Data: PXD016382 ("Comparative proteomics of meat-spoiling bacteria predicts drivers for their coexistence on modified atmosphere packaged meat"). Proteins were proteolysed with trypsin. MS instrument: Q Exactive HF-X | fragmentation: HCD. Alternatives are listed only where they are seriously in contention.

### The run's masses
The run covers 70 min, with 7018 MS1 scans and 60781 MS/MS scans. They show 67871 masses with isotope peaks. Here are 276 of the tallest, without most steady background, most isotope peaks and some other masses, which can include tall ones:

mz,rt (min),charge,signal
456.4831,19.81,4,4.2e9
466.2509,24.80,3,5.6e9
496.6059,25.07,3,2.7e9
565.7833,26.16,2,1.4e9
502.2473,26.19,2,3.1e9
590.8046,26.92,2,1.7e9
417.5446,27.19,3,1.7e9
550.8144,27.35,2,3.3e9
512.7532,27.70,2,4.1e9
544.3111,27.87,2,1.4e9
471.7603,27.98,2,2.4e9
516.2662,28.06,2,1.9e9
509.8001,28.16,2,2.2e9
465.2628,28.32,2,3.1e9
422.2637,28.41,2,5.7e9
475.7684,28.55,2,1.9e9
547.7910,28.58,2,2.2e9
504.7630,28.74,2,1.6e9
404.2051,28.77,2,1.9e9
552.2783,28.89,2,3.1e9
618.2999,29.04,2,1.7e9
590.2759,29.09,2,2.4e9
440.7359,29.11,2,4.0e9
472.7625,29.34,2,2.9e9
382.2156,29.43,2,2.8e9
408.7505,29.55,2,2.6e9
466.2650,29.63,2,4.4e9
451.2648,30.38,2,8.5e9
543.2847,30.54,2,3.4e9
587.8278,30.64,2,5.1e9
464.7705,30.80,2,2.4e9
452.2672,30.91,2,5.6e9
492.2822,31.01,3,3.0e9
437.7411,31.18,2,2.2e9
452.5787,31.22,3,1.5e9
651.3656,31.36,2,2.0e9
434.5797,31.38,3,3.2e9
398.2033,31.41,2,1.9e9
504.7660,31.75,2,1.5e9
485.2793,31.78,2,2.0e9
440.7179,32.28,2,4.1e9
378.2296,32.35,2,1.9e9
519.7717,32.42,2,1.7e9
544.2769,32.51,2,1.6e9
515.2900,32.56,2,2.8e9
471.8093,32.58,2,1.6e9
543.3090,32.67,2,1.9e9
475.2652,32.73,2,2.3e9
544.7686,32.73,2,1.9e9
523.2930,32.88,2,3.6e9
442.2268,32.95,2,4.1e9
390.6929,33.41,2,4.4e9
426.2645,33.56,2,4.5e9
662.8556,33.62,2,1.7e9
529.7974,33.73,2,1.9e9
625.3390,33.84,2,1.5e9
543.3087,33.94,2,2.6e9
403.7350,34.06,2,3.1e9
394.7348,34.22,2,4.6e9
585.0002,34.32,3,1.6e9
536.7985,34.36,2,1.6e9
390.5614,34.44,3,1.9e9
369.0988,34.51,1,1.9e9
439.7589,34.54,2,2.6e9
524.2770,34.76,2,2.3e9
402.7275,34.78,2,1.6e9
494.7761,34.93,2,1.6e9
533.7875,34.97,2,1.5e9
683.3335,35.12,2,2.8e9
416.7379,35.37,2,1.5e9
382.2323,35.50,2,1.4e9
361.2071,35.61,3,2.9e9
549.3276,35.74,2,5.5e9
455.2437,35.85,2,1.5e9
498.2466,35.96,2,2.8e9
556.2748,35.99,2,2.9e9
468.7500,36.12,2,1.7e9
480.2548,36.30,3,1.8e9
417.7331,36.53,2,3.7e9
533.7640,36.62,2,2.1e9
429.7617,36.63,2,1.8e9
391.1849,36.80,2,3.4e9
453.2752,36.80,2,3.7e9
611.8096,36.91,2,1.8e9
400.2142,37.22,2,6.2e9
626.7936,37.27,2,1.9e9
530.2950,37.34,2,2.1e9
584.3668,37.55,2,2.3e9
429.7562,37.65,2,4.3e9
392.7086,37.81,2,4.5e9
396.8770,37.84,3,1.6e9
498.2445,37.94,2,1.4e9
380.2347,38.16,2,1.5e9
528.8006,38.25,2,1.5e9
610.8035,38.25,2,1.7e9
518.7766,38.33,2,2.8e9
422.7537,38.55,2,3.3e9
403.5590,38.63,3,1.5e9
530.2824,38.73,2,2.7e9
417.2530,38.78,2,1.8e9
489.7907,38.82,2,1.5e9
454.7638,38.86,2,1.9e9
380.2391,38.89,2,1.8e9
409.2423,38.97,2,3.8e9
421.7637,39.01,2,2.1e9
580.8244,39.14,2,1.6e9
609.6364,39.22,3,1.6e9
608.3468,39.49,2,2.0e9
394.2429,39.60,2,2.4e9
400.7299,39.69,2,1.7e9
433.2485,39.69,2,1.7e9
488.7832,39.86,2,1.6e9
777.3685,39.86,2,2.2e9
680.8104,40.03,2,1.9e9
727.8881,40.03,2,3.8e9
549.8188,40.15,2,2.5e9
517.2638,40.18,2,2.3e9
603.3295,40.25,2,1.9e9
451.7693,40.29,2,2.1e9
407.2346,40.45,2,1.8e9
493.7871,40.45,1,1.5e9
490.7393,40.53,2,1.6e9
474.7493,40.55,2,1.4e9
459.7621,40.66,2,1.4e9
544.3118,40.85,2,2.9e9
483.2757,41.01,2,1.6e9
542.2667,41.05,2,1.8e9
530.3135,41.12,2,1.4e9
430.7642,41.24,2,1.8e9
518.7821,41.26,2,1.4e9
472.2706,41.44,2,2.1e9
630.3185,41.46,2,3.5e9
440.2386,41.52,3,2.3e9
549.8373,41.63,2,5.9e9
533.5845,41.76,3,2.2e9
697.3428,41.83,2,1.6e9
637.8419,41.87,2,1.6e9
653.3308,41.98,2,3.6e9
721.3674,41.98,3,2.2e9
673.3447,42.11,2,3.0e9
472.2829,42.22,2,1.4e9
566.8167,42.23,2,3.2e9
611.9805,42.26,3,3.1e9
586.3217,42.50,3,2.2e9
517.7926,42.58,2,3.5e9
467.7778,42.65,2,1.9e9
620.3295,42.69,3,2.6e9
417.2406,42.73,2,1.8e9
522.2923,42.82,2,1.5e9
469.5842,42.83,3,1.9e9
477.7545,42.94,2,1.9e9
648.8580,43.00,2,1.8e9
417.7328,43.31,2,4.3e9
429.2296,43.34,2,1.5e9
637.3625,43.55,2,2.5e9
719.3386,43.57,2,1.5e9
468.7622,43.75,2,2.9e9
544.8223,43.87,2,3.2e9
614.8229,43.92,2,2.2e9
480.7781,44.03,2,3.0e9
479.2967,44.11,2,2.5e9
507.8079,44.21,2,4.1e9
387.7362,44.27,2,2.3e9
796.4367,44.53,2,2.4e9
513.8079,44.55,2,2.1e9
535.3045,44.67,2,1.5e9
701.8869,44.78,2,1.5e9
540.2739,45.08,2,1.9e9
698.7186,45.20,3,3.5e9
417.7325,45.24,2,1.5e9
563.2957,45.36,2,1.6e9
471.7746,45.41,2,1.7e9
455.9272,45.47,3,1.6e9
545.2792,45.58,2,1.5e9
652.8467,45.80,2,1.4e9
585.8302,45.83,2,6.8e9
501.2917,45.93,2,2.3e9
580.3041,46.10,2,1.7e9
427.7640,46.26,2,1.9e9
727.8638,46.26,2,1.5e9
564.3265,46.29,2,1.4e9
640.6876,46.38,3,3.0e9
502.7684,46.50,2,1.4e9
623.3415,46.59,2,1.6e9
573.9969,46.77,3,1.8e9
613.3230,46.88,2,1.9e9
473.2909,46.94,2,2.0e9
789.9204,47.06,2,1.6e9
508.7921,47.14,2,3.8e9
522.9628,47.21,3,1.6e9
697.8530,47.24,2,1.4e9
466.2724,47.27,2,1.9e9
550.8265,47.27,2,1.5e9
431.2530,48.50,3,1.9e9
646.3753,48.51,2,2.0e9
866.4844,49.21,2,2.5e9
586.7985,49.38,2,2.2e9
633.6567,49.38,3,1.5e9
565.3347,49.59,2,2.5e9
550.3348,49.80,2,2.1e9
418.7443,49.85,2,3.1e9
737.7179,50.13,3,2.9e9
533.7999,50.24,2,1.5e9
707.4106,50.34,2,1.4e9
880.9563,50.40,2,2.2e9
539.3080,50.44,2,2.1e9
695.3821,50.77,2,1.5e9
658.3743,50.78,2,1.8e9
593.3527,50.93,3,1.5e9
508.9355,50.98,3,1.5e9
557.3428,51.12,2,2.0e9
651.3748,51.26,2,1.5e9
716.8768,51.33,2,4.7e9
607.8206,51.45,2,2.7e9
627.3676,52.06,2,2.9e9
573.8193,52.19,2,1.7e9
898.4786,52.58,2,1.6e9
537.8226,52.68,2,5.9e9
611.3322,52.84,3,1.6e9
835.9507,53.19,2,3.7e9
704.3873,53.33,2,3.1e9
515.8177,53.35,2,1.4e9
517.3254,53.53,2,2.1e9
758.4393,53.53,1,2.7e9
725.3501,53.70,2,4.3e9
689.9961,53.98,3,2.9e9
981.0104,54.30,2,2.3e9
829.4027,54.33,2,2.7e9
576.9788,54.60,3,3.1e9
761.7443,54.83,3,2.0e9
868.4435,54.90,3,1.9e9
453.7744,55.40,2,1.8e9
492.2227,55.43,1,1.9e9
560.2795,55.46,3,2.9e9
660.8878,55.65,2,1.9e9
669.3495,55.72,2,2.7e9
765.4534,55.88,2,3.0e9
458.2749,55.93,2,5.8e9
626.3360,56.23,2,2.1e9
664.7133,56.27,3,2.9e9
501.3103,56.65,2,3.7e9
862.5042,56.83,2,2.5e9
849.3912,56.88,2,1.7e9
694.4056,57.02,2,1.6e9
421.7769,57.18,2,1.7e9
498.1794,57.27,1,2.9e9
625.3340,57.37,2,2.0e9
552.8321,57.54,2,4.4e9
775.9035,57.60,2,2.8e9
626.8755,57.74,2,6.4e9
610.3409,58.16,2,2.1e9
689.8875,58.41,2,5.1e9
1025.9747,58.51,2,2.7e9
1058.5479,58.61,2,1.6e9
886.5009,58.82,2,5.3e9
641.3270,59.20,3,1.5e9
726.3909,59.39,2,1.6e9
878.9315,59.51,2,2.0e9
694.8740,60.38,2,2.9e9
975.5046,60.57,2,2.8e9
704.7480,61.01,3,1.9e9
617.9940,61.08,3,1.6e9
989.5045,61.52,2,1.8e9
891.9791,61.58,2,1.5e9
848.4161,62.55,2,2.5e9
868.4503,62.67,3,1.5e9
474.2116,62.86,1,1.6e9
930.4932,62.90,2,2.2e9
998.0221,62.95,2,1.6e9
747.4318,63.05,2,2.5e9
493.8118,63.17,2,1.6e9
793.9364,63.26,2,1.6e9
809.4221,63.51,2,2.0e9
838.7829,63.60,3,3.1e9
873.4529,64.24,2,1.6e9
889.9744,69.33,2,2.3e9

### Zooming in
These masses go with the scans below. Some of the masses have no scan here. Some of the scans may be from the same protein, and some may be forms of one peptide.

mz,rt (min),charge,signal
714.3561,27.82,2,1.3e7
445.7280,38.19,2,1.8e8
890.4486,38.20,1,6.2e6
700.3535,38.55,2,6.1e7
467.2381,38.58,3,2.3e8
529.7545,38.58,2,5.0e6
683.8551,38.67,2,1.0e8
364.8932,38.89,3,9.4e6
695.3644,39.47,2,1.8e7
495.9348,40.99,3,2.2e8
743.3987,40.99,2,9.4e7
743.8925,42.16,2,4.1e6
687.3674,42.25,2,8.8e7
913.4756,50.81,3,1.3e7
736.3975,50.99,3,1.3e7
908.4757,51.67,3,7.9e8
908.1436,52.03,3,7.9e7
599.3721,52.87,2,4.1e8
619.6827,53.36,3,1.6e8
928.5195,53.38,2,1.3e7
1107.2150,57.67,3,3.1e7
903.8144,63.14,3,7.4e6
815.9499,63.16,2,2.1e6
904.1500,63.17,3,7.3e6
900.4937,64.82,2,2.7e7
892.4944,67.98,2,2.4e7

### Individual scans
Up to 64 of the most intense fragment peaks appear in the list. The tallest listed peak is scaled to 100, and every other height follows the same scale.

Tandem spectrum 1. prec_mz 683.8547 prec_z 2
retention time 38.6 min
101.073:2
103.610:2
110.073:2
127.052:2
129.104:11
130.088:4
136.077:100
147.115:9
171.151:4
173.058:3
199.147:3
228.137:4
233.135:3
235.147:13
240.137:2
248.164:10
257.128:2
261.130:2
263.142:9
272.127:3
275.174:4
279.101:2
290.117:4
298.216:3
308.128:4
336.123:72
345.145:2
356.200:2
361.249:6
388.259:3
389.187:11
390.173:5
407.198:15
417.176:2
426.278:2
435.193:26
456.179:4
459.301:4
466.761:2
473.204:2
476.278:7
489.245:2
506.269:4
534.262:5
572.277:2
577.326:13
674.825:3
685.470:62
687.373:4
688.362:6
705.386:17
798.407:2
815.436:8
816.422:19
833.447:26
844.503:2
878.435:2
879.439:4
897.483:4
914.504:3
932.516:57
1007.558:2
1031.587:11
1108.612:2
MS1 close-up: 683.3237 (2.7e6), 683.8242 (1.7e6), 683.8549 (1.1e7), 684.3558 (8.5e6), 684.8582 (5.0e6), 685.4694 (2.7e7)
Candidate sequences:
- GDYVVQQTDLTK | confident
From: a variant or close relative of Similar to glutathione reductase (C122C_1050, A0ABM9V4M6)
Identified fragments:
  101.073 immonium Q
  129.104 y1-H2O
  130.088 y1-NH3
  136.077 immonium Y
  147.115 y1
  171.151 int. VV-CO
  173.058 b2
  199.147 int. VV
  228.137 int. VQ
  235.147 int. YV-CO
  248.164 y2
  257.128 int. QQ
  263.142 int. YV
  279.101 int. DY
  308.128 a3
  336.123 b3
  345.145 int. QTD
  356.200 int. VQQ
  361.249 y3
  407.198 a4
  435.193 b4
  466.761 y8++
  473.204 int. QQTD
  476.278 y4
  506.269 a5
  534.262 b5
  577.326 y5
  687.373 y6-H2O
  688.362 y6-NH3
  705.386 y6
  815.436 y7-H2O
  816.422 y7-NH3
  833.447 y7
  914.504 y8-H2O
  932.516 y8
  1031.587 y9

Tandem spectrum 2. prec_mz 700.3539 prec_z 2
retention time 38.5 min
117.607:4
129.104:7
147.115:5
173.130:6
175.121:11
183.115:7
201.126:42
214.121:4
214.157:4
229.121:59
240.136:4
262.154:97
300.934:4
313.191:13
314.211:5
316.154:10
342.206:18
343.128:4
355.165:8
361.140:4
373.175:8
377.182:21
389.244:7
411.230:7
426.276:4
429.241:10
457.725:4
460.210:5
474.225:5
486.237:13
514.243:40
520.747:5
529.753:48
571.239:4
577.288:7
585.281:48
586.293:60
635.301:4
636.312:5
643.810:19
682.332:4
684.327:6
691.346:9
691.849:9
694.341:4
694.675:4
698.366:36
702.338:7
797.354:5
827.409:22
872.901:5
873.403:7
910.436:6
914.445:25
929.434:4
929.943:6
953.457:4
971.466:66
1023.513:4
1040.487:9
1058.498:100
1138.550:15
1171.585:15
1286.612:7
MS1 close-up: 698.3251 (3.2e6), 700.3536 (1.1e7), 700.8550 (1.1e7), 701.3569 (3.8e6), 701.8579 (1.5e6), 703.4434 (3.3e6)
Candidate sequences:
- LDISGSELAHDSR | confident
From: Similar to glutathione reductase (C122C_1050, A0ABM9V4M6)
Identified fragments:
  175.121 y1
  201.126 a2
  229.121 b2
  262.154 y2
  314.211 a3
  316.154 int. DIS
  342.206 b3
  361.140 int. SGSE
  373.175 int. DISG
  377.182 y3
  411.230 b4-H2O
  429.241 b4
  457.725 y8++
  486.237 y9++
  514.243 y4
  520.747 y10-H2O++
  529.753 y10++
  577.288 y11-H2O++
  585.281 y5
  586.293 y11++
  635.301 y12-NH3++
  643.810 y12++
  684.327 b7-H2O
  691.346 parent-H2O++
  691.849 parent-H2O++ iso1
  698.366 y6
  702.338 b7
  827.409 y7
  914.445 y8
  953.457 y9-H2O
  971.466 y9
  1040.487 y10-H2O
  1058.498 y10
  1138.550 b11
  1171.585 y11
  1286.612 y12

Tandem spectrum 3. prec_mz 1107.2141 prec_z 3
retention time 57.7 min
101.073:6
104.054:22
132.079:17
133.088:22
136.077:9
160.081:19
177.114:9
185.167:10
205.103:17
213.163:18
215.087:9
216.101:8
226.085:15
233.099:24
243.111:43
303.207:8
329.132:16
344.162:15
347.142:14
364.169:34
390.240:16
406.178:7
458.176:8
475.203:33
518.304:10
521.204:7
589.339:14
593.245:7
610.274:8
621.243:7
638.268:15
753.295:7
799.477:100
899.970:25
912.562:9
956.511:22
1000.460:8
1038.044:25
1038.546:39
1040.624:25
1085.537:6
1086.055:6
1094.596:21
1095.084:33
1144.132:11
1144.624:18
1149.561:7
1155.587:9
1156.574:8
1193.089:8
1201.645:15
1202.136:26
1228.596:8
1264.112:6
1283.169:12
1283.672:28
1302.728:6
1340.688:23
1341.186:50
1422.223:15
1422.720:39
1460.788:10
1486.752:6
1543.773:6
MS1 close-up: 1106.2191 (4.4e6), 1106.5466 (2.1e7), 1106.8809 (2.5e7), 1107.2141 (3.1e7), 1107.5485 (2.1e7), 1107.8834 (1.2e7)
Candidate sequences:
- MTNQYDYDVLYLGSGHGTFDGAIPLAQSGVK selected as M+2 | confident
From: Similar to glutathione reductase (C122C_1050, A0ABM9V4M6)
Identified fragments:
  101.073 immonium Q
  104.054 immonium M
  136.077 immonium Y
  185.167 int. VL-CO
  205.103 a2
  213.163 int. VL
  215.087 b2-H2O
  216.101 int. TN
  233.099 b2
  243.111 int. NQ
  303.207 y3
  329.132 b3-H2O
  344.162 int. TNQ
  347.142 b3
  390.240 y4
  406.178 int. NQY
  458.176 b4-NH3
  475.203 b4
  518.304 y5
  521.204 int. NQYD
  589.339 y6
  610.274 a5
  621.243 b5-NH3
  638.268 b5
  753.295 b6
  799.477 y8
  899.970 y19++
  912.562 y9
  956.511 y20++
  1038.044 y21++
  1038.546 y21++ iso1
  1040.624 y11
  1094.596 y22++
  1144.132 y23++
  1144.624 y23++ iso1
  1201.645 y24++
  1202.136 y24++ iso1
  1283.169 y25++
  1283.672 y25++ iso1
  1302.728 y13
  1340.688 y26++
  1341.186 y26++ iso1
  1422.223 y27++
  1422.720 y27++ iso1
  1460.788 y15

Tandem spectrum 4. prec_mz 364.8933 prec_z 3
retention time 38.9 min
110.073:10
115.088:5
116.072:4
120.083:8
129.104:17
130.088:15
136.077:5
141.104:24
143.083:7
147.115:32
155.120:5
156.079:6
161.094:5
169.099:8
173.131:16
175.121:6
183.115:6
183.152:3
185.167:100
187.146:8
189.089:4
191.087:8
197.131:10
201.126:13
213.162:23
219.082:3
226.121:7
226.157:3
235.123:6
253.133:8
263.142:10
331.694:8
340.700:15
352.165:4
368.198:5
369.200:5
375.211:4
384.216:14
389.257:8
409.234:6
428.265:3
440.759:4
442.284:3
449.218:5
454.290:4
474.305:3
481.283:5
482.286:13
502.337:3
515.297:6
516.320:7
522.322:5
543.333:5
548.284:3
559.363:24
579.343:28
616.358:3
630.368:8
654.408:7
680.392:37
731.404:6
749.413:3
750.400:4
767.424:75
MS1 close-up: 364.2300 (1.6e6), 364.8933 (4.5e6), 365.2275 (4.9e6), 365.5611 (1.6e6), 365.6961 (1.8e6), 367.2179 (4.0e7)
Candidate sequences:
- IVISTGLRPH | confident
From: Similar to glutathione reductase (C122C_1050, A0ABM9V4M6)
Identified fragments:
  110.073 immonium H
  156.079 y1
  161.094 int. ST-CO
  173.131 int. IS-CO
  183.115 int. IS-H2O
  185.167 a2
  189.089 int. ST
  201.126 int. IS
  213.162 b2
  235.123 y2-H2O
  253.133 y2
  331.694 y6-H2O++
  340.700 y6++
  375.211 y7-H2O++
  384.216 y7++
  409.234 y3
  428.265 int. TGLR
  440.759 y8++
  481.283 y9-H2O++
  522.322 y4
  579.343 y5
  680.392 y6
  749.413 y7-H2O
  750.400 y7-NH3
  767.424 y7

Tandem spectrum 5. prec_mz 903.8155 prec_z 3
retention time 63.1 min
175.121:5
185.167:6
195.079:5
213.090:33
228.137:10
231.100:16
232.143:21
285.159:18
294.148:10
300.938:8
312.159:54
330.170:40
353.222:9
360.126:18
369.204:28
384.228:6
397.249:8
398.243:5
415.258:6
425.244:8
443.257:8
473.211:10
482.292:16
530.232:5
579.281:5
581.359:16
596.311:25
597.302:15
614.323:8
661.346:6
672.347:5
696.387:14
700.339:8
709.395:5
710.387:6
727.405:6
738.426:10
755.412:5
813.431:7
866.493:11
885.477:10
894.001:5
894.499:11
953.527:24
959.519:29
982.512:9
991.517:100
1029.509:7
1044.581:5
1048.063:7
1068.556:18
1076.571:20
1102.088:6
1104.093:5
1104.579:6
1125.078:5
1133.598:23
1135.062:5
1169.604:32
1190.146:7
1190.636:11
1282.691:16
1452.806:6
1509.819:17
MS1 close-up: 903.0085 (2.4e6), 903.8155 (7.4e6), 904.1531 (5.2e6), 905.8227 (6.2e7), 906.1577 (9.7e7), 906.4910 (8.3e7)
Candidate sequences:
- ETVINGLPDM[Oxidation]IGGLLTDSGIDVIHGR selected as M+1 | confident
From: Similar to glutathione reductase (C122C_1050, A0ABM9V4M6)
Identified fragments:
  175.121 y1
  213.090 b2-H2O
  228.137 int. IN
  231.100 b2
  232.143 y2
  285.159 int. ING
  312.159 b3-H2O
  330.170 b3
  360.126 int. PDM[Oxidation]
  369.204 y3
  384.228 int. VING
  398.243 int. INGL
  415.258 a4
  425.244 b4-H2O
  443.257 b4
  473.211 int. LPDM[Oxidation]
  482.292 y4
  530.232 int. PDM[Oxidation]IG
  581.359 y5
  596.311 b6-H2O
  614.323 b6
  696.387 y6
  709.395 b7-H2O
  710.387 b7-NH3
  727.405 b7
  755.412 y15++
  866.493 y8
  885.477 y17++
  953.527 y9
  959.519 y19-CH4SO++
  982.512 y19-H2O++
  991.517 y19++
  1048.063 y20++
  1068.556 y10
  1076.571 y21++
  1125.078 y22-NH3++
  1133.598 y22++
  1169.604 y11
  1190.146 y23++
  1282.691 y12
  1452.806 y14
  1509.819 y15

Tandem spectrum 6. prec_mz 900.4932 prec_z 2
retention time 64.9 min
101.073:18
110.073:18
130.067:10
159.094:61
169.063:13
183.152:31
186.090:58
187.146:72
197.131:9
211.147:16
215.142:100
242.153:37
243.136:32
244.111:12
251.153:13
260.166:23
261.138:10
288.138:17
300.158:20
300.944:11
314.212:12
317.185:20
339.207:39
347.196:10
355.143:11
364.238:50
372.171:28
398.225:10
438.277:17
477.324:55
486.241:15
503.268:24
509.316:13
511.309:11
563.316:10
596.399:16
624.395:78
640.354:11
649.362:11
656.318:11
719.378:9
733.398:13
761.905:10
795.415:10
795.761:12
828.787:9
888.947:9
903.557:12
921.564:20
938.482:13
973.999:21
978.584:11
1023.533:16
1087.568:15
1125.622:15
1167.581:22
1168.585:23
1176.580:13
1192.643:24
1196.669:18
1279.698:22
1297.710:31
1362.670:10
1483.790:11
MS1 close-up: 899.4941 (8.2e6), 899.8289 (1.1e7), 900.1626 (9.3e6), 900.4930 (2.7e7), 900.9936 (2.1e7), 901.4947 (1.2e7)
Candidate sequences:
- LIHLFPSIGM[Oxidation]ATWGQL | confident
From: Similar to glutathione reductase (C122C_1050, A0ABM9V4M6)
Identified fragments:
  101.073 immonium Q
  110.073 immonium H
  159.094 immonium W
  186.090 int. GQ
  242.153 y2-H2O
  243.136 y2-NH3
  244.111 int. WG
  251.153 int. IH
  260.166 y2
  288.138 int. TW
  300.158 y3-NH3
  317.185 y3
  364.238 b3
  372.171 int. WGQ
  398.225 int. HLF
  477.324 b4
  486.241 y4-NH3
  503.268 y4
  511.309 int. IHLF
  563.316 b10++
  596.399 a5
  624.395 b5
  640.354 b12-H2O++
  649.362 b12++
  733.398 b13-H2O++
  761.905 b14-H2O++
  903.557 b8-H2O
  921.564 b8
  978.584 b9
  1125.622 b10
  1176.580 y11
  1196.669 b11
  1279.698 b12-H2O
  1297.710 b12
  1483.790 b13

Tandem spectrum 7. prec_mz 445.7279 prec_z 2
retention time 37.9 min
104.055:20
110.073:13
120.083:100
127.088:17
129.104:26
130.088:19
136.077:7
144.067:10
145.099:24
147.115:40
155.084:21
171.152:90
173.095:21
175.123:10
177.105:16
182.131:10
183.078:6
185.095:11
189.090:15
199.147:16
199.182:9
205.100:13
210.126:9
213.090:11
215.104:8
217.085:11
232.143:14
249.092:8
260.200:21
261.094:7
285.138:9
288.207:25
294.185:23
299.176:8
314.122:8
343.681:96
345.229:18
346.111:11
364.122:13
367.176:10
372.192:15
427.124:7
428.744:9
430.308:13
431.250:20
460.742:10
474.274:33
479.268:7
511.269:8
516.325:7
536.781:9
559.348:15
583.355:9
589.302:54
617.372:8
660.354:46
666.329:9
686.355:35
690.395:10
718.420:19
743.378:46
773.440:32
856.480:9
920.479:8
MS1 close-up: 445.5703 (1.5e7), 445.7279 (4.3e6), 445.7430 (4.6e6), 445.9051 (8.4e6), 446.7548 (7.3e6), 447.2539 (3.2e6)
Candidate sequences:
- FGPDEIGR | confident
From: Similar to glutathione reductase (C122C_1050, A0ABM9V4M6)
Identified fragments:
  120.083 immonium F
  175.123 y1
  177.105 a2
  205.100 b2
  232.143 y2
  343.681 y6++
  345.229 y3
  372.192 y7++
  474.274 y4
  589.302 y5
  686.355 y6
  743.378 y7

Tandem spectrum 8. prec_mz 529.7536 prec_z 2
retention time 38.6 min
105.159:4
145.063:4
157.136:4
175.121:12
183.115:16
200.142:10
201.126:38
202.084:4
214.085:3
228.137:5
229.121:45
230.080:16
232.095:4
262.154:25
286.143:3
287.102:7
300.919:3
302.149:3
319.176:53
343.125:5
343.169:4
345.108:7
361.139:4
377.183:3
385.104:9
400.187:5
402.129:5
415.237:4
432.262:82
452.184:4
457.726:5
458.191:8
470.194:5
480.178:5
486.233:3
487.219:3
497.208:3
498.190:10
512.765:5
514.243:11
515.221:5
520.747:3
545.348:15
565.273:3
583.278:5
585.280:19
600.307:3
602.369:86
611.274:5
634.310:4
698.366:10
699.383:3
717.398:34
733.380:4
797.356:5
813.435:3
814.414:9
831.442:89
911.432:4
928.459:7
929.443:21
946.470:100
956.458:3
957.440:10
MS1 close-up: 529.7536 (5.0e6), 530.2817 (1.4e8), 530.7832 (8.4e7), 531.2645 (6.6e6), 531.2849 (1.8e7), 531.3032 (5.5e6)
Against scan 2, the neutral mass is about 341.20 Da lighter. The two peak together, so the shorter may have broken off the longer in the ion source. Recurring here: scan 2's y1, y2, y3, y4, y5, y6, y8++ and y9++. Moved by the same mass: scan 2's b7 to 361.139 (b4 here), b11 to 797.356 (b8 here).
Candidate sequences:
- SGSELAHDSR | fairly confident
From: Similar to glutathione reductase (C122C_1050, A0ABM9V4M6)
Identified fragments:
  145.063 b2
  175.121 y1
  214.085 b3-H2O
  232.095 b3
  262.154 y2
  343.125 b4-H2O
  361.139 b4
  377.183 y3
  457.726 y8++
  486.233 y9++
  514.243 y4
  520.747 parent-H2O++
  585.280 y5
  698.366 y6
  797.356 b8

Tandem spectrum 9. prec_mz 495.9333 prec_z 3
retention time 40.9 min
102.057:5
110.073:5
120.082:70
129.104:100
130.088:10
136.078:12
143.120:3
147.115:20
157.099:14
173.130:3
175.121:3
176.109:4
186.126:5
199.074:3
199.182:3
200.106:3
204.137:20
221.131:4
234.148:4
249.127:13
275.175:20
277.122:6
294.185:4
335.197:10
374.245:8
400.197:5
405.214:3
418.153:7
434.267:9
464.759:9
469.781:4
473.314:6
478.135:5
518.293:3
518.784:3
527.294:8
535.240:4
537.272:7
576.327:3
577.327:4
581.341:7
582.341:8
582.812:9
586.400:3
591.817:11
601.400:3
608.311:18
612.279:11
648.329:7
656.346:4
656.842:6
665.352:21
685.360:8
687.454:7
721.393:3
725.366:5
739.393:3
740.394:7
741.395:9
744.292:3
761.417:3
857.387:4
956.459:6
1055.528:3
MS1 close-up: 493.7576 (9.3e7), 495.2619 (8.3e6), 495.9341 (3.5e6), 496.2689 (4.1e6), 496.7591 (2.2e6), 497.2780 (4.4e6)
Candidate sequences:
- GVFEDNHTIVVAGK | confident
From: Similar to glutathione reductase (C122C_1050, A0ABM9V4M6)
Identified fragments:
  102.057 immonium E
  110.073 immonium H
  120.082 immonium F
  129.104 a2
  130.088 y1-NH3
  147.115 y1
  157.099 b2
  186.126 y2-H2O
  204.137 y2
  249.127 int. FE-CO
  275.175 y3
  277.122 int. FE
  374.245 y4
  469.781 y9++
  473.314 y5
  518.293 y10-H2O++
  518.784 y10-NH3++
  527.294 y10++
  582.812 y11-H2O++
  586.400 y6
  591.817 y11++
  656.346 y12-H2O++
  656.842 y12-NH3++
  665.352 y12++
  687.454 y7

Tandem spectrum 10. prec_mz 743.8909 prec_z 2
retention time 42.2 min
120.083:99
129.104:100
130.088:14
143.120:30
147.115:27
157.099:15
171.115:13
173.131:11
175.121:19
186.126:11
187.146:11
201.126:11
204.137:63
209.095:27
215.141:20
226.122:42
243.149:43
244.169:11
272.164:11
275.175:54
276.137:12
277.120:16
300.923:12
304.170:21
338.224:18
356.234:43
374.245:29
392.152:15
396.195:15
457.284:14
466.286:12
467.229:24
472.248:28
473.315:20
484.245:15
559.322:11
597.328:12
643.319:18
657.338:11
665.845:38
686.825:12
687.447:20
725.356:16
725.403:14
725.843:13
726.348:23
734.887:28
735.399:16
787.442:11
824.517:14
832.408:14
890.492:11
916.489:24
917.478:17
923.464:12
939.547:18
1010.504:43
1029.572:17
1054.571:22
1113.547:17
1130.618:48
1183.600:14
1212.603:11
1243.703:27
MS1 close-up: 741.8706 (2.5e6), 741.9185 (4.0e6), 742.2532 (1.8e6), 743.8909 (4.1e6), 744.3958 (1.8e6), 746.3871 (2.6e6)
Compared with scan 9, this peptide measures about 0.99 Da heavier. The peaks in common include scan 9's b2, y1, y2, y3, y4, y5 and y7. Shifted by that mass, divided by the ion's charge: scan 9's y12++ to 665.845.
Candidate sequences:
- GVFEDN[Deamidated]HTIVVAGK | confident
From: Similar to glutathione reductase (C122C_1050, A0ABM9V4M6)
Identified fragments:
  120.083 immonium F
  129.104 a2
  130.088 y1-NH3
  147.115 y1
  157.099 b2
  186.126 y2-H2O
  204.137 y2
  275.175 y3
  304.170 b3
  356.234 y4-H2O
  374.245 y4
  392.152 b7-NH3++
  467.229 int. N[Deamidated]HTI
  473.315 y5
  665.845 y12++
  687.447 y7
  734.887 parent-H2O++
  824.517 y8
  1054.571 y10
  1183.600 y11
  1212.603 b11

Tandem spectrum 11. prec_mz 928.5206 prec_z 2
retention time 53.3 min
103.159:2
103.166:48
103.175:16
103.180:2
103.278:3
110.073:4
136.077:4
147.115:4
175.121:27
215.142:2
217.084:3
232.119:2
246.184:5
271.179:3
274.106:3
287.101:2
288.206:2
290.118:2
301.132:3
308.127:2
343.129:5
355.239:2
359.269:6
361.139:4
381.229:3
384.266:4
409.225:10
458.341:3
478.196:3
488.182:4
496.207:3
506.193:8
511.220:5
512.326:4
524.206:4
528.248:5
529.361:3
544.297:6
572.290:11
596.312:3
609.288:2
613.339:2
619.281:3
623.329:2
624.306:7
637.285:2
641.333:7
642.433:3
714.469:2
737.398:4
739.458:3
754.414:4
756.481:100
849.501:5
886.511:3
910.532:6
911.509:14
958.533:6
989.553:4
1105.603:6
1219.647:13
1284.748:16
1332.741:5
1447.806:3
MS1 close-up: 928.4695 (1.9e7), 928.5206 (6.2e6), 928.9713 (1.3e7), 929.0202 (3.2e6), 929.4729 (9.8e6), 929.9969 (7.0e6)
Candidate sequences: none found

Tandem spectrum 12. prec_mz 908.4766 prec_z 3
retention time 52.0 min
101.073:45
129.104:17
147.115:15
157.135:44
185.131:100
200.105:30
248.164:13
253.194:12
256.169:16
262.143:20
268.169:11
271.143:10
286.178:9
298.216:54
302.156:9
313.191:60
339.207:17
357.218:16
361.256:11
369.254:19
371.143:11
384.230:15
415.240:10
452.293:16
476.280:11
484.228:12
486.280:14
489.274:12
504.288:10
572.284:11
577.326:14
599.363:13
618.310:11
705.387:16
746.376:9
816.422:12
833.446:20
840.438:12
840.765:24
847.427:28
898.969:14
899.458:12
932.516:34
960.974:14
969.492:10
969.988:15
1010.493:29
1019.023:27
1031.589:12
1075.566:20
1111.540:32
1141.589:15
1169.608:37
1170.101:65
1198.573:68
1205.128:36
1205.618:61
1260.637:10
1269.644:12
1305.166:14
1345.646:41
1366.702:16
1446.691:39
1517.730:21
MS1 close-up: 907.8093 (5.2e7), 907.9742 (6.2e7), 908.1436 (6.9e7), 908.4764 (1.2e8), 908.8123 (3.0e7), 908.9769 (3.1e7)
Candidate sequences:
- IAQAGMLVQDAEKGDYVVQQTDLTK selected as M+2 | confident
From: a variant or close relative of Similar to glutathione reductase (C122C_1050, A0ABM9V4M6)
Identified fragments:
  101.073 immonium Q
  129.104 y1-H2O
  147.115 y1
  157.135 a2
  185.131 b2
  248.164 y2
  271.143 int. AQA
  302.156 int. GML
  313.191 b3
  384.230 b4
  476.280 y4
  577.326 y5
  705.387 y6
  816.422 y7-NH3
  833.446 y7
  932.516 y8
  960.974 y17-NH3++
  969.492 y17++
  969.988 y17++ iso1
  1019.023 y18++
  1031.589 y9
  1075.566 y19++
  1169.608 y21++
  1170.101 y21++ iso1
  1205.128 y22++
  1260.637 y23-NH3++
  1366.702 y12

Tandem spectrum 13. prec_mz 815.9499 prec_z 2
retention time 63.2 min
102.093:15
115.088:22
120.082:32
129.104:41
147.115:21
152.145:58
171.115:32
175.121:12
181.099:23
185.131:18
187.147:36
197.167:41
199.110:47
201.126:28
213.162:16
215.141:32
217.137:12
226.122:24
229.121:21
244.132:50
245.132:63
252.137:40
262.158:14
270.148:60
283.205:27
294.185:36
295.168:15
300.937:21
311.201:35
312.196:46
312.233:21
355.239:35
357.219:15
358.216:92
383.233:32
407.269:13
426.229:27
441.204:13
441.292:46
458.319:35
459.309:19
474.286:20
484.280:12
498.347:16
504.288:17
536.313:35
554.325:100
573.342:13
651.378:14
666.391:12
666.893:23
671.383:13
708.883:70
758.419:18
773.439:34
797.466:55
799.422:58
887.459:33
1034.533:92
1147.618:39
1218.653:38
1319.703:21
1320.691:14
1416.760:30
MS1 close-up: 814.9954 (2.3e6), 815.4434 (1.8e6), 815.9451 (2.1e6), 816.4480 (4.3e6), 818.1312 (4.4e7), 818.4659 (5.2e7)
Candidate sequences:
- LTPTAIFESTYLFK | confident
From: Similar to glutathione reductase (C122C_1050, A0ABM9V4M6)
Identified fragments:
  120.082 immonium F
  129.104 y1-H2O
  147.115 y1
  187.147 a2
  215.141 b2
  252.137 int. PTA-H2O
  270.148 int. PTA
  294.185 y2
  312.196 b3
  383.233 int. PTAI
  407.269 y3
  484.280 b5
  671.383 y5
  708.883 y12++
  758.419 y6
  887.459 y7
  1034.533 y8
  1147.618 y9
  1218.653 y10
  1319.703 y11
  1416.760 y12

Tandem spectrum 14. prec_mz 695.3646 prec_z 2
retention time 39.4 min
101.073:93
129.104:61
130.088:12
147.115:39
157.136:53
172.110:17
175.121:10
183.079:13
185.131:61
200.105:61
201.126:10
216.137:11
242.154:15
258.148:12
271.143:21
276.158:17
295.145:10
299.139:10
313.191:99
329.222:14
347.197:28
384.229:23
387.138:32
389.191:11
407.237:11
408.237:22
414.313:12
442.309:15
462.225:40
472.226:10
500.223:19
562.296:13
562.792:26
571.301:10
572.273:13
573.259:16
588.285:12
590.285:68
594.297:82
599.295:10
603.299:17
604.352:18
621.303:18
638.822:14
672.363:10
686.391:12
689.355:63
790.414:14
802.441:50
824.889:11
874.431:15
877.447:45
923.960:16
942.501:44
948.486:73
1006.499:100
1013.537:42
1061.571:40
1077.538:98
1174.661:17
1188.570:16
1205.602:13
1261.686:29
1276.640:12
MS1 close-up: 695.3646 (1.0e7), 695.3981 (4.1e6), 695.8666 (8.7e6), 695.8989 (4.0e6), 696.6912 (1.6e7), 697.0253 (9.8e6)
Candidate sequences:
- IAQAGM[Oxidation]LVQDAEK | confident
From: Similar to glutathione reductase (C122C_1050, A0ABM9V4M6)
Identified fragments:
  101.073 immonium Q
  129.104 y1-H2O
  130.088 y1-NH3
  147.115 y1
  157.136 a2
  172.110 int. AQ-CO
  185.131 b2
  200.105 int. AQ
  258.148 y2-H2O
  271.143 int. AQA
  276.158 y2
  313.191 b3
  347.197 y3
  384.229 b4
  389.191 int. AGM[Oxidation]L
  462.225 y4
  571.301 y11-CH4SO++
  572.273 y5-H2O
  573.259 y5-NH3
  588.285 b6
  590.285 y5
  594.297 y11-H2O++
  603.299 y11++
  638.822 y12++
  689.355 y6
  802.441 y7
  942.501 y9-CH4SO
  1006.499 y9
  1013.537 y10-CH4SO
  1077.538 y10
  1188.570 y11-NH3
  1205.602 y11
  1276.640 y12
Further peaks fit a co-eluting peptide: KSIIASADQSLTR (2+), giving y1 175.121, b2 216.137, b3 329.222, b4 442.309, y5 604.352, y7 790.414, y8 877.447, y9 948.486, y10 1061.571, y11 1174.661, y12 1261.686

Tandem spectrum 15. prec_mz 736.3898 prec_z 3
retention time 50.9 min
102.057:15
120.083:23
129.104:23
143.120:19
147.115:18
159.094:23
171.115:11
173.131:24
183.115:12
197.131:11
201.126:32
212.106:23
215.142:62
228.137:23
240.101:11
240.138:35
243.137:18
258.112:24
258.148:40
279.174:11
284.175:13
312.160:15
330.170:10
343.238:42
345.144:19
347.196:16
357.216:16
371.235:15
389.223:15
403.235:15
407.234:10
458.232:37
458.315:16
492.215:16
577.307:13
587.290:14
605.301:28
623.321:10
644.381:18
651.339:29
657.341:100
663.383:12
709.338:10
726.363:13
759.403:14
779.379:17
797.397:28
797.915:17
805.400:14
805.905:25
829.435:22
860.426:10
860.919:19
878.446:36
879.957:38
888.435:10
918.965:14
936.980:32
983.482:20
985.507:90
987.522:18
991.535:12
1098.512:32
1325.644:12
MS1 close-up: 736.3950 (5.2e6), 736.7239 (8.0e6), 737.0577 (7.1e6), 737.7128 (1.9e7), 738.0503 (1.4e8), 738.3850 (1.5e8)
Candidate sequences:
- LSGIVQGNLNIDWAQNEAHK | confident
From: Similar to glutathione reductase (C122C_1050, A0ABM9V4M6)
Identified fragments:
  102.057 immonium E
  129.104 y1-H2O
  147.115 y1
  159.094 immonium W
  173.131 a2
  183.115 b2-H2O
  201.126 b2
  240.138 b3-H2O
  258.148 b3
  284.175 y2
  343.238 a4
  357.216 int. SGIV
  371.235 b4
  709.338 y6-NH3
  726.363 y6
  797.397 y7
  805.400 y14++
  805.905 y14++ iso1
  860.426 y15-H2O++
  860.919 y15-NH3++
  918.965 y16++
  983.482 y8
  1098.512 y9
  1325.644 y11

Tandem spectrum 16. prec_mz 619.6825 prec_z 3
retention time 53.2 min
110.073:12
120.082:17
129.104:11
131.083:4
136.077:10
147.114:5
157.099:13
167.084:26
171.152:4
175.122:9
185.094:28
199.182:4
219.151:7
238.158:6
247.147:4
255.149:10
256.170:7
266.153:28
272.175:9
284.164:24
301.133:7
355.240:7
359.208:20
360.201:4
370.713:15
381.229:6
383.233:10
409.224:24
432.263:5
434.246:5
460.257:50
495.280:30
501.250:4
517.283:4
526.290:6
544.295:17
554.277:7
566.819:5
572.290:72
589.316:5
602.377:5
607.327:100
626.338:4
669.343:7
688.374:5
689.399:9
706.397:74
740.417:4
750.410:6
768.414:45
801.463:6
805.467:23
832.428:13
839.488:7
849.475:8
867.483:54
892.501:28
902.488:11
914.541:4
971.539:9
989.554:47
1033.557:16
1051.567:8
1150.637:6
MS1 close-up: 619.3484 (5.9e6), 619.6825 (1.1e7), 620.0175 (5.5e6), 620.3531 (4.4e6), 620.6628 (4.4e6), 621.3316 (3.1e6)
Candidate sequences:
- ASIHYPVVPSVVFTSPR selected as M+1 | confident
From: a variant or close relative of Similar to glutathione reductase (C122C_1050, A0ABM9V4M6)
Identified fragments:
  110.073 immonium H
  120.082 immonium F
  131.083 a2
  136.077 immonium Y
  157.099 int. PS-CO
  167.084 int. PS-H2O
  175.122 y1
  185.094 int. PS
  219.151 int. VF-CO
  247.147 int. VF
  255.149 y2-NH3
  266.153 int. VPS-H2O
  272.175 y2
  284.164 int. VPS
  301.133 int. HY
  359.208 y3
  381.229 a4
  383.233 int. VVPS
  409.224 b4
  434.246 b8++
  460.257 y4
  495.280 y9++
  501.250 int. SIHY
  517.283 b10-H2O++
  526.290 b10++
  544.295 a5
  554.277 b5-H2O
  566.819 b11-H2O++
  572.290 b5
  589.316 y5-H2O
  607.327 y5
  669.343 b6
  706.397 y6
  740.417 b14-H2O++
  750.410 b7-H2O
  768.414 b7
  805.467 y7
  839.488 a8
  849.475 y15++
  867.483 b8
  892.501 y8
  971.539 y9-H2O
  989.554 y9
  1033.557 b10-H2O
  1051.567 b10
  1150.637 b11

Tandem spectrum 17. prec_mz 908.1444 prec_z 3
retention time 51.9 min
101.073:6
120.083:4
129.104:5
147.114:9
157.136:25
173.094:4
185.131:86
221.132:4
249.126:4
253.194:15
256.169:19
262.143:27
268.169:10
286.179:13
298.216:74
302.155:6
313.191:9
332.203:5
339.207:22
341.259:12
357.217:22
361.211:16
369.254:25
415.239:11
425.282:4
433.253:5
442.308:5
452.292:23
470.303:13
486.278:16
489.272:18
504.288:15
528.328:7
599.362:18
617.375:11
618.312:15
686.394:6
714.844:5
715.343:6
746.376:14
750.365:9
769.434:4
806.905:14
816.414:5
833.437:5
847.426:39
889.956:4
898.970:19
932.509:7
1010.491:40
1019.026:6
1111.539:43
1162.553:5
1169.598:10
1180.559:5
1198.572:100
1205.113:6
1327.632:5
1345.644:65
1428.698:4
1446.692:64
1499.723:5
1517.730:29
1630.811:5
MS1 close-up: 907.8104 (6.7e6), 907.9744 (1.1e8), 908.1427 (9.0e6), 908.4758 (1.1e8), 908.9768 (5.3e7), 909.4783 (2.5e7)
Candidate sequences:
- IAQAGMLVQDAEKGDYVVQQTDLTK selected as M+1 | leaning
From: a variant or close relative of Similar to glutathione reductase (C122C_1050, A0ABM9V4M6), if the peptide is right
Identified fragments:
  101.073 immonium Q
  129.104 y1-H2O
  147.114 y1
  157.136 a2
  185.131 b2
  313.191 b3
  816.414 y7-NH3
  833.437 y7
  932.509 y8
  1019.026 y18++
  1169.598 y21++
  1205.113 y22++

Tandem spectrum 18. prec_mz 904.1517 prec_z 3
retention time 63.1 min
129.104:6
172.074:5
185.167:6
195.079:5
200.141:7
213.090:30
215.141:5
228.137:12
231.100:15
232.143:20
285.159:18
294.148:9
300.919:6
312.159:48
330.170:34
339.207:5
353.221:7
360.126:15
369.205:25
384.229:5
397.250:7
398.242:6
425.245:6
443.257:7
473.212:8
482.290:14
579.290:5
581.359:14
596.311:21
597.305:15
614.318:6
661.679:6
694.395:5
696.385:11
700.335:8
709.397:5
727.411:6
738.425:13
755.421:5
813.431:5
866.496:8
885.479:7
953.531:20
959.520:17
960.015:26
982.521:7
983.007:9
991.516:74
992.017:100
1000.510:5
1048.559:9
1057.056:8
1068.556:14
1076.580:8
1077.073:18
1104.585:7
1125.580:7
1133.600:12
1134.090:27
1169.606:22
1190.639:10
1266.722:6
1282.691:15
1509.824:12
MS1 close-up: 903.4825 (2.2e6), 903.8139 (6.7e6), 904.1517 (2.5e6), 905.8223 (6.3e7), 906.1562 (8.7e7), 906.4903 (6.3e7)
Candidate sequences:
- ETVINGLPDM[Oxidation]IGGLLTDSGIDVIHGR selected as M+2 | confident
From: Similar to glutathione reductase (C122C_1050, A0ABM9V4M6)
Identified fragments:
  172.074 int. NG
  200.141 int. IN-CO
  213.090 b2-H2O
  215.141 int. LT
  228.137 int. IN
  231.100 b2
  232.143 y2
  285.159 int. ING
  312.159 b3-H2O
  330.170 b3
  360.126 int. PDM[Oxidation]
  369.205 y3
  384.229 int. VING
  398.242 int. INGL
  425.245 b4-H2O
  443.257 b4
  473.212 int. LPDM[Oxidation]
  482.290 y4
  581.359 y5
  596.311 b6-H2O
  614.318 b6
  696.385 y6
  709.397 b7-H2O
  727.411 b7
  755.421 y15++
  866.496 y8
  885.479 y17++
  953.531 y9
  959.520 y19-CH4SO++
  960.015 y19-CH4SO++ iso1
  982.521 y19-H2O++
  983.007 y19-NH3++
  991.516 y19++
  992.017 y19++ iso1
  1068.556 y10
  1076.580 y21++
  1077.073 y21++ iso1
  1133.600 y22++
  1169.606 y11
  1282.691 y12
  1509.824 y15

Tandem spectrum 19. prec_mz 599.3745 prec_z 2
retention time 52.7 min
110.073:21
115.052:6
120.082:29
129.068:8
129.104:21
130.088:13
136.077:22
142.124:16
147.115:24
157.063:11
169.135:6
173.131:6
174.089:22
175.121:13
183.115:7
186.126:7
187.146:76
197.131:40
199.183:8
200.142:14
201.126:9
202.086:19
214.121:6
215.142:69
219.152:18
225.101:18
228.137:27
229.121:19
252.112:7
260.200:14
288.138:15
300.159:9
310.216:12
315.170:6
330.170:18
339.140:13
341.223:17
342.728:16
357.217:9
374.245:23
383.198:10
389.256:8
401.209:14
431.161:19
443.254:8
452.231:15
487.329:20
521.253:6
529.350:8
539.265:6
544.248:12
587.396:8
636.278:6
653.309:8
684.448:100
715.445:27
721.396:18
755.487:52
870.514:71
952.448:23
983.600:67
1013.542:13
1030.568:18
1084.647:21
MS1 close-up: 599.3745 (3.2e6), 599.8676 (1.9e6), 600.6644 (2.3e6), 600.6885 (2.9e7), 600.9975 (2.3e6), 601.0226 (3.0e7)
Candidate sequences:
- ITLDAPVVLTR | confident
From: Similar to glutathione reductase (C122C_1050, A0ABM9V4M6)
Identified fragments:
  175.121 y1
  187.146 a2
  197.131 b2-H2O
  201.126 int. LD-CO
  215.142 b2
  229.121 int. LD
  300.159 int. LDA
  310.216 b3-H2O
  330.170 int. TLD
  342.728 y6++
  383.198 int. DAPV
  389.256 y3
  401.209 int. TLDA
  443.254 b4
  587.396 y5
  684.448 y6
  755.487 y7
  870.514 y8
  983.600 y9
  1084.647 y10

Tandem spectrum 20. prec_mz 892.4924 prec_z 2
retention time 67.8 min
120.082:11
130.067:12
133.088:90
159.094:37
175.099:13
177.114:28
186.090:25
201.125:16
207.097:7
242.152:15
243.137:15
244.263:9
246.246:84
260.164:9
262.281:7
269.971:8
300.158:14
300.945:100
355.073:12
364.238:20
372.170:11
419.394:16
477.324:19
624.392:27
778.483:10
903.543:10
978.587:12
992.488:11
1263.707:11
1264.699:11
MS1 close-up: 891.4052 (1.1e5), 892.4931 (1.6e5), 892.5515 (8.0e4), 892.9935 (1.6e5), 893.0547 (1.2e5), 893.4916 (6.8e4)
Relative to scan 6, this peptide measures about 16.00 Da lighter. Recurring here: that scan's b3, b4, b5, b9 and y2.
Candidate sequences:
- LIHLFPSIGMATWGQL | fairly confident
From: Similar to glutathione reductase (C122C_1050, A0ABM9V4M6)
Identified fragments:
  120.082 immonium F
  159.094 immonium W
  242.152 y2-H2O
  243.137 y2-NH3
  260.164 y2
  300.158 y3-NH3
  364.238 b3
  372.170 int. WGQ
  477.324 b4
  624.392 b5
  978.587 b9
  1263.707 b12-H2O
  1264.699 b12-H2O iso1

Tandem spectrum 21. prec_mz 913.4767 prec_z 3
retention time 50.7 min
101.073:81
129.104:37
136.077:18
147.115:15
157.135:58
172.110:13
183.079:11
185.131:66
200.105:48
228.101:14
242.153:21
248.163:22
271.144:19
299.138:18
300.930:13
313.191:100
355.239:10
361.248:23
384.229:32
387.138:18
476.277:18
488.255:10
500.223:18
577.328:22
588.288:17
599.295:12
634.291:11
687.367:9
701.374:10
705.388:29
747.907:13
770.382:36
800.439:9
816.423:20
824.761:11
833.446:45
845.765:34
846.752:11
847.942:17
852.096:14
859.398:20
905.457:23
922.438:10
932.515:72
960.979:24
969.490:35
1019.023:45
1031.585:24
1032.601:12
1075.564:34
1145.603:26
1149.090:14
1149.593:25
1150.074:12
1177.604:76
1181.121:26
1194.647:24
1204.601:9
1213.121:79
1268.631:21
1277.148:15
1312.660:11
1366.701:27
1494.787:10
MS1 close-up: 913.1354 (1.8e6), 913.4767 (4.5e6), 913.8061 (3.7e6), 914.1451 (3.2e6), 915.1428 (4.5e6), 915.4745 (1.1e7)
Candidate sequences:
- IAQAGM[Oxidation]LVQDAEKGDYVVQQTDLTK selected as M+1 | confident
From: a variant or close relative of Similar to glutathione reductase (C122C_1050, A0ABM9V4M6)
Identified fragments:
  101.073 immonium Q
  129.104 y1-H2O
  136.077 immonium Y
  147.115 y1
  157.135 a2
  172.110 int. AQ-CO
  185.131 b2
  200.105 int. AQ
  248.163 y2
  271.144 int. AQA
  313.191 b3
  361.248 y3
  384.229 b4
  476.277 y4
  577.328 y5
  588.288 b6
  701.374 b7
  705.388 y6
  747.907 y13++
  800.439 b8
  816.423 y7-NH3
  833.446 y7
  847.942 y15++
  905.457 y16++
  932.515 y8
  960.979 y17-NH3++
  969.490 y17++
  1019.023 y18++
  1031.585 y9
  1075.564 y19++
  1145.603 y21-CH4SO++
  1149.090 y20++
  1149.593 y20++ iso1
  1177.604 y21++
  1181.121 y22-CH4SO++
  1194.647 y10
  1204.601 y22-NH3++
  1213.121 y22++
  1268.631 y23-NH3++
  1277.148 y23++
  1312.660 y24++
  1366.701 y12
  1494.787 y13

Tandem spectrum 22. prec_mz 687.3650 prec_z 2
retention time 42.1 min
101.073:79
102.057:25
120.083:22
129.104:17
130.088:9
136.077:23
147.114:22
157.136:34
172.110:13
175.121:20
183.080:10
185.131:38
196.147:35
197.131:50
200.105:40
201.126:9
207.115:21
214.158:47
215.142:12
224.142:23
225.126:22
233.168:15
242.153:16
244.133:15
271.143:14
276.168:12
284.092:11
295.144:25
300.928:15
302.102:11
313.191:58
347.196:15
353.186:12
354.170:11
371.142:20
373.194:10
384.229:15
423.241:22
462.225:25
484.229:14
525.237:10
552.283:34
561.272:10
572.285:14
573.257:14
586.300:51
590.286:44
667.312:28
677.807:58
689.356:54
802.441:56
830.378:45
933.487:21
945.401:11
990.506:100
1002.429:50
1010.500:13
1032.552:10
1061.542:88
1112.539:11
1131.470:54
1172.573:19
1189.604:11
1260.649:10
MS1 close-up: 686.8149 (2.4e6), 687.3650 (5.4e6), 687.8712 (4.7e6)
Compared with scan 14, the neutral mass is about 16.00 Da lighter. Shared peaks include scan 14's b3, b4, y1, y3, y4, y5, y6 and y7. Moved by the same mass: scan 14's y9 to 990.506, y10 to 1061.542, y11 to 1189.604, y12 to 1260.649.
Candidate sequences:
- IAQAGMLVQDAEK | confident
From: Similar to glutathione reductase (C122C_1050, A0ABM9V4M6)
Identified fragments:
  101.073 immonium Q
  102.057 immonium E
  129.104 y1-H2O
  130.088 y1-NH3
  147.114 y1
  157.136 a2
  172.110 int. AQ-CO
  185.131 b2
  200.105 int. AQ
  271.143 int. AQA
  313.191 b3
  347.196 y3
  373.194 int. AGML
  384.229 b4
  423.241 b5-H2O
  462.225 y4
  573.257 y5-NH3
  586.300 y11-H2O++
  590.286 y5
  689.356 y6
  802.441 y7
  933.487 y8
  990.506 y9
  1061.542 y10
  1172.573 y11-NH3
  1189.604 y11
  1260.649 y12
Further peaks fit a co-eluting peptide: QLEGDYDEFTR (2+), giving y1 175.121, b2 242.153, y2 276.168, y4 552.283, y5 667.312, y6 830.378, y7 945.401, y8 1002.429, y9 1131.470

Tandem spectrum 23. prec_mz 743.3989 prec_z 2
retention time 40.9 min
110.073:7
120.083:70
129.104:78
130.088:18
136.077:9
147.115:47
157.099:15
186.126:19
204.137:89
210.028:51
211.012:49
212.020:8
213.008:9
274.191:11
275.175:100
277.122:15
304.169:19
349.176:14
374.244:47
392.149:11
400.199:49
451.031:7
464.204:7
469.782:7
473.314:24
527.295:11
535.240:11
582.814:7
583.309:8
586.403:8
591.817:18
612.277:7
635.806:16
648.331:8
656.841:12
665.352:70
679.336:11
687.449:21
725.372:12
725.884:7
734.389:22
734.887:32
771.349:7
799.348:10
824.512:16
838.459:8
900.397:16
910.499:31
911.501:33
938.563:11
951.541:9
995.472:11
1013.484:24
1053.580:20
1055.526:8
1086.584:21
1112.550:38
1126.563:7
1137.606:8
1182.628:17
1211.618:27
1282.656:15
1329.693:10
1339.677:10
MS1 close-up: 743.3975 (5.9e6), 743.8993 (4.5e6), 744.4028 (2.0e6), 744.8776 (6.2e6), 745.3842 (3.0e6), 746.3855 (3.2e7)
Same neutral mass as scan 9, at another charge and at about the same time. Shared peaks include scan 9's y4, y5, y6, y7, y9++, y10++, y11++ and y12++.
Candidate sequences:
- GVFEDNHTIVVAGK | confident
From: Similar to glutathione reductase (C122C_1050, A0ABM9V4M6)
Identified fragments:
  110.073 immonium H
  120.083 immonium F
  129.104 a2
  130.088 y1-NH3
  147.115 y1
  157.099 b2
  186.126 y2-H2O
  204.137 y2
  275.175 y3
  277.122 int. FE
  304.169 b3
  374.244 y4
  392.149 int. FED
  469.782 y9++
  473.314 y5
  527.295 y10++
  582.814 y11-H2O++
  583.309 y11-NH3++
  586.403 y6
  591.817 y11++
  656.841 y12-NH3++
  665.352 y12++
  687.449 y7
  734.389 parent-H2O++
  734.887 parent-NH3++
  771.349 a7
  799.348 b7
  824.512 y8
  900.397 b8
  995.472 b9-H2O
  1013.484 b9
  1053.580 y10
  1112.550 b10
  1182.628 y11
  1211.618 b11
  1282.656 b12
  1329.693 y12
  1339.677 b13

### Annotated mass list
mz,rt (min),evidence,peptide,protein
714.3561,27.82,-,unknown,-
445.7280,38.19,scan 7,FGPDEIGR,Similar to glutathione reductase (A0ABM9V4M6)
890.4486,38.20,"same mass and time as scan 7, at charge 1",FGPDEIGR,Similar to glutathione reductase (A0ABM9V4M6)
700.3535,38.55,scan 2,LDISGSELAHDSR,Similar to glutathione reductase (A0ABM9V4M6)
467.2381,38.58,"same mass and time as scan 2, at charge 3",LDISGSELAHDSR,Similar to glutathione reductase (A0ABM9V4M6)
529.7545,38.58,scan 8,SGSELAHDSR,Similar to glutathione reductase (A0ABM9V4M6)
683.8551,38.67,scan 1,GDYVVQQTDLTK,a variant or close relative of Similar to glutathione reductase (A0ABM9V4M6)
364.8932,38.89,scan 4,IVISTGLRPH,Similar to glutathione reductase (A0ABM9V4M6)
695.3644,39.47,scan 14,IAQAGM[Oxidation]LVQDAEK,Similar to glutathione reductase (A0ABM9V4M6)
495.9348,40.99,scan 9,GVFEDNHTIVVAGK,Similar to glutathione reductase (A0ABM9V4M6)
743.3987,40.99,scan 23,GVFEDNHTIVVAGK,Similar to glutathione reductase (A0ABM9V4M6)
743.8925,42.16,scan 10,GVFEDN[Deamidated]HTIVVAGK,Similar to glutathione reductase (A0ABM9V4M6)
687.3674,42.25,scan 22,IAQAGMLVQDAEK,Similar to glutathione reductase (A0ABM9V4M6)
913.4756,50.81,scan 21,IAQAGM[Oxidation]LVQDAEKGDYVVQQTDLTK selected as M+1,a variant or close relative of Similar to glutathione reductase (A0ABM9V4M6)
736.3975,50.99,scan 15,LSGIVQGNLNIDWAQNEAHK,Similar to glutathione reductase (A0ABM9V4M6)
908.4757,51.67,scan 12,IAQAGMLVQDAEKGDYVVQQTDLTK selected as M+2,a variant or close relative of Similar to glutathione reductase (A0ABM9V4M6)
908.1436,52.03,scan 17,IAQAGMLVQDAEKGDYVVQQTDLTK selected as M+1 (uncertain),"a variant or close relative of Similar to glutathione reductase (A0ABM9V4M6), if the peptide is right"
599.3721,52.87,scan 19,ITLDAPVVLTR,Similar to glutathione reductase (A0ABM9V4M6)
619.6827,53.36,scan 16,ASIHYPVVPSVVFTSPR selected as M+1,a variant or close relative of Similar to glutathione reductase (A0ABM9V4M6)
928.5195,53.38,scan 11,unknown,-
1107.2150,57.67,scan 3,MTNQYDYDVLYLGSGHGTFDGAIPLAQSGVK selected as M+2,Similar to glutathione reductase (A0ABM9V4M6)
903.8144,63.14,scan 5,ETVINGLPDM[Oxidation]IGGLLTDSGIDVIHGR selected as M+1,Similar to glutathione reductase (A0ABM9V4M6)
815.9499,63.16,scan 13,LTPTAIFESTYLFK,Similar to glutathione reductase (A0ABM9V4M6)
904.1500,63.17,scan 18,ETVINGLPDM[Oxidation]IGGLLTDSGIDVIHGR selected as M+2,Similar to glutathione reductase (A0ABM9V4M6)
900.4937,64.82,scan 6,LIHLFPSIGM[Oxidation]ATWGQL,Similar to glutathione reductase (A0ABM9V4M6)
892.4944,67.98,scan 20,LIHLFPSIGMATWGQL,Similar to glutathione reductase (A0ABM9V4M6)

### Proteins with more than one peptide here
- Scans 1, 2, 3, 4, 5, 6, 7, 8, 9, 10, 12, 13, 14, 15, 16, 18, 19, 20, 21, 22 and 23: 15 peptides of Similar to glutathione reductase (C122C_1050, A0ABM9V4M6) or of its close relatives. Scan 17 may belong here too.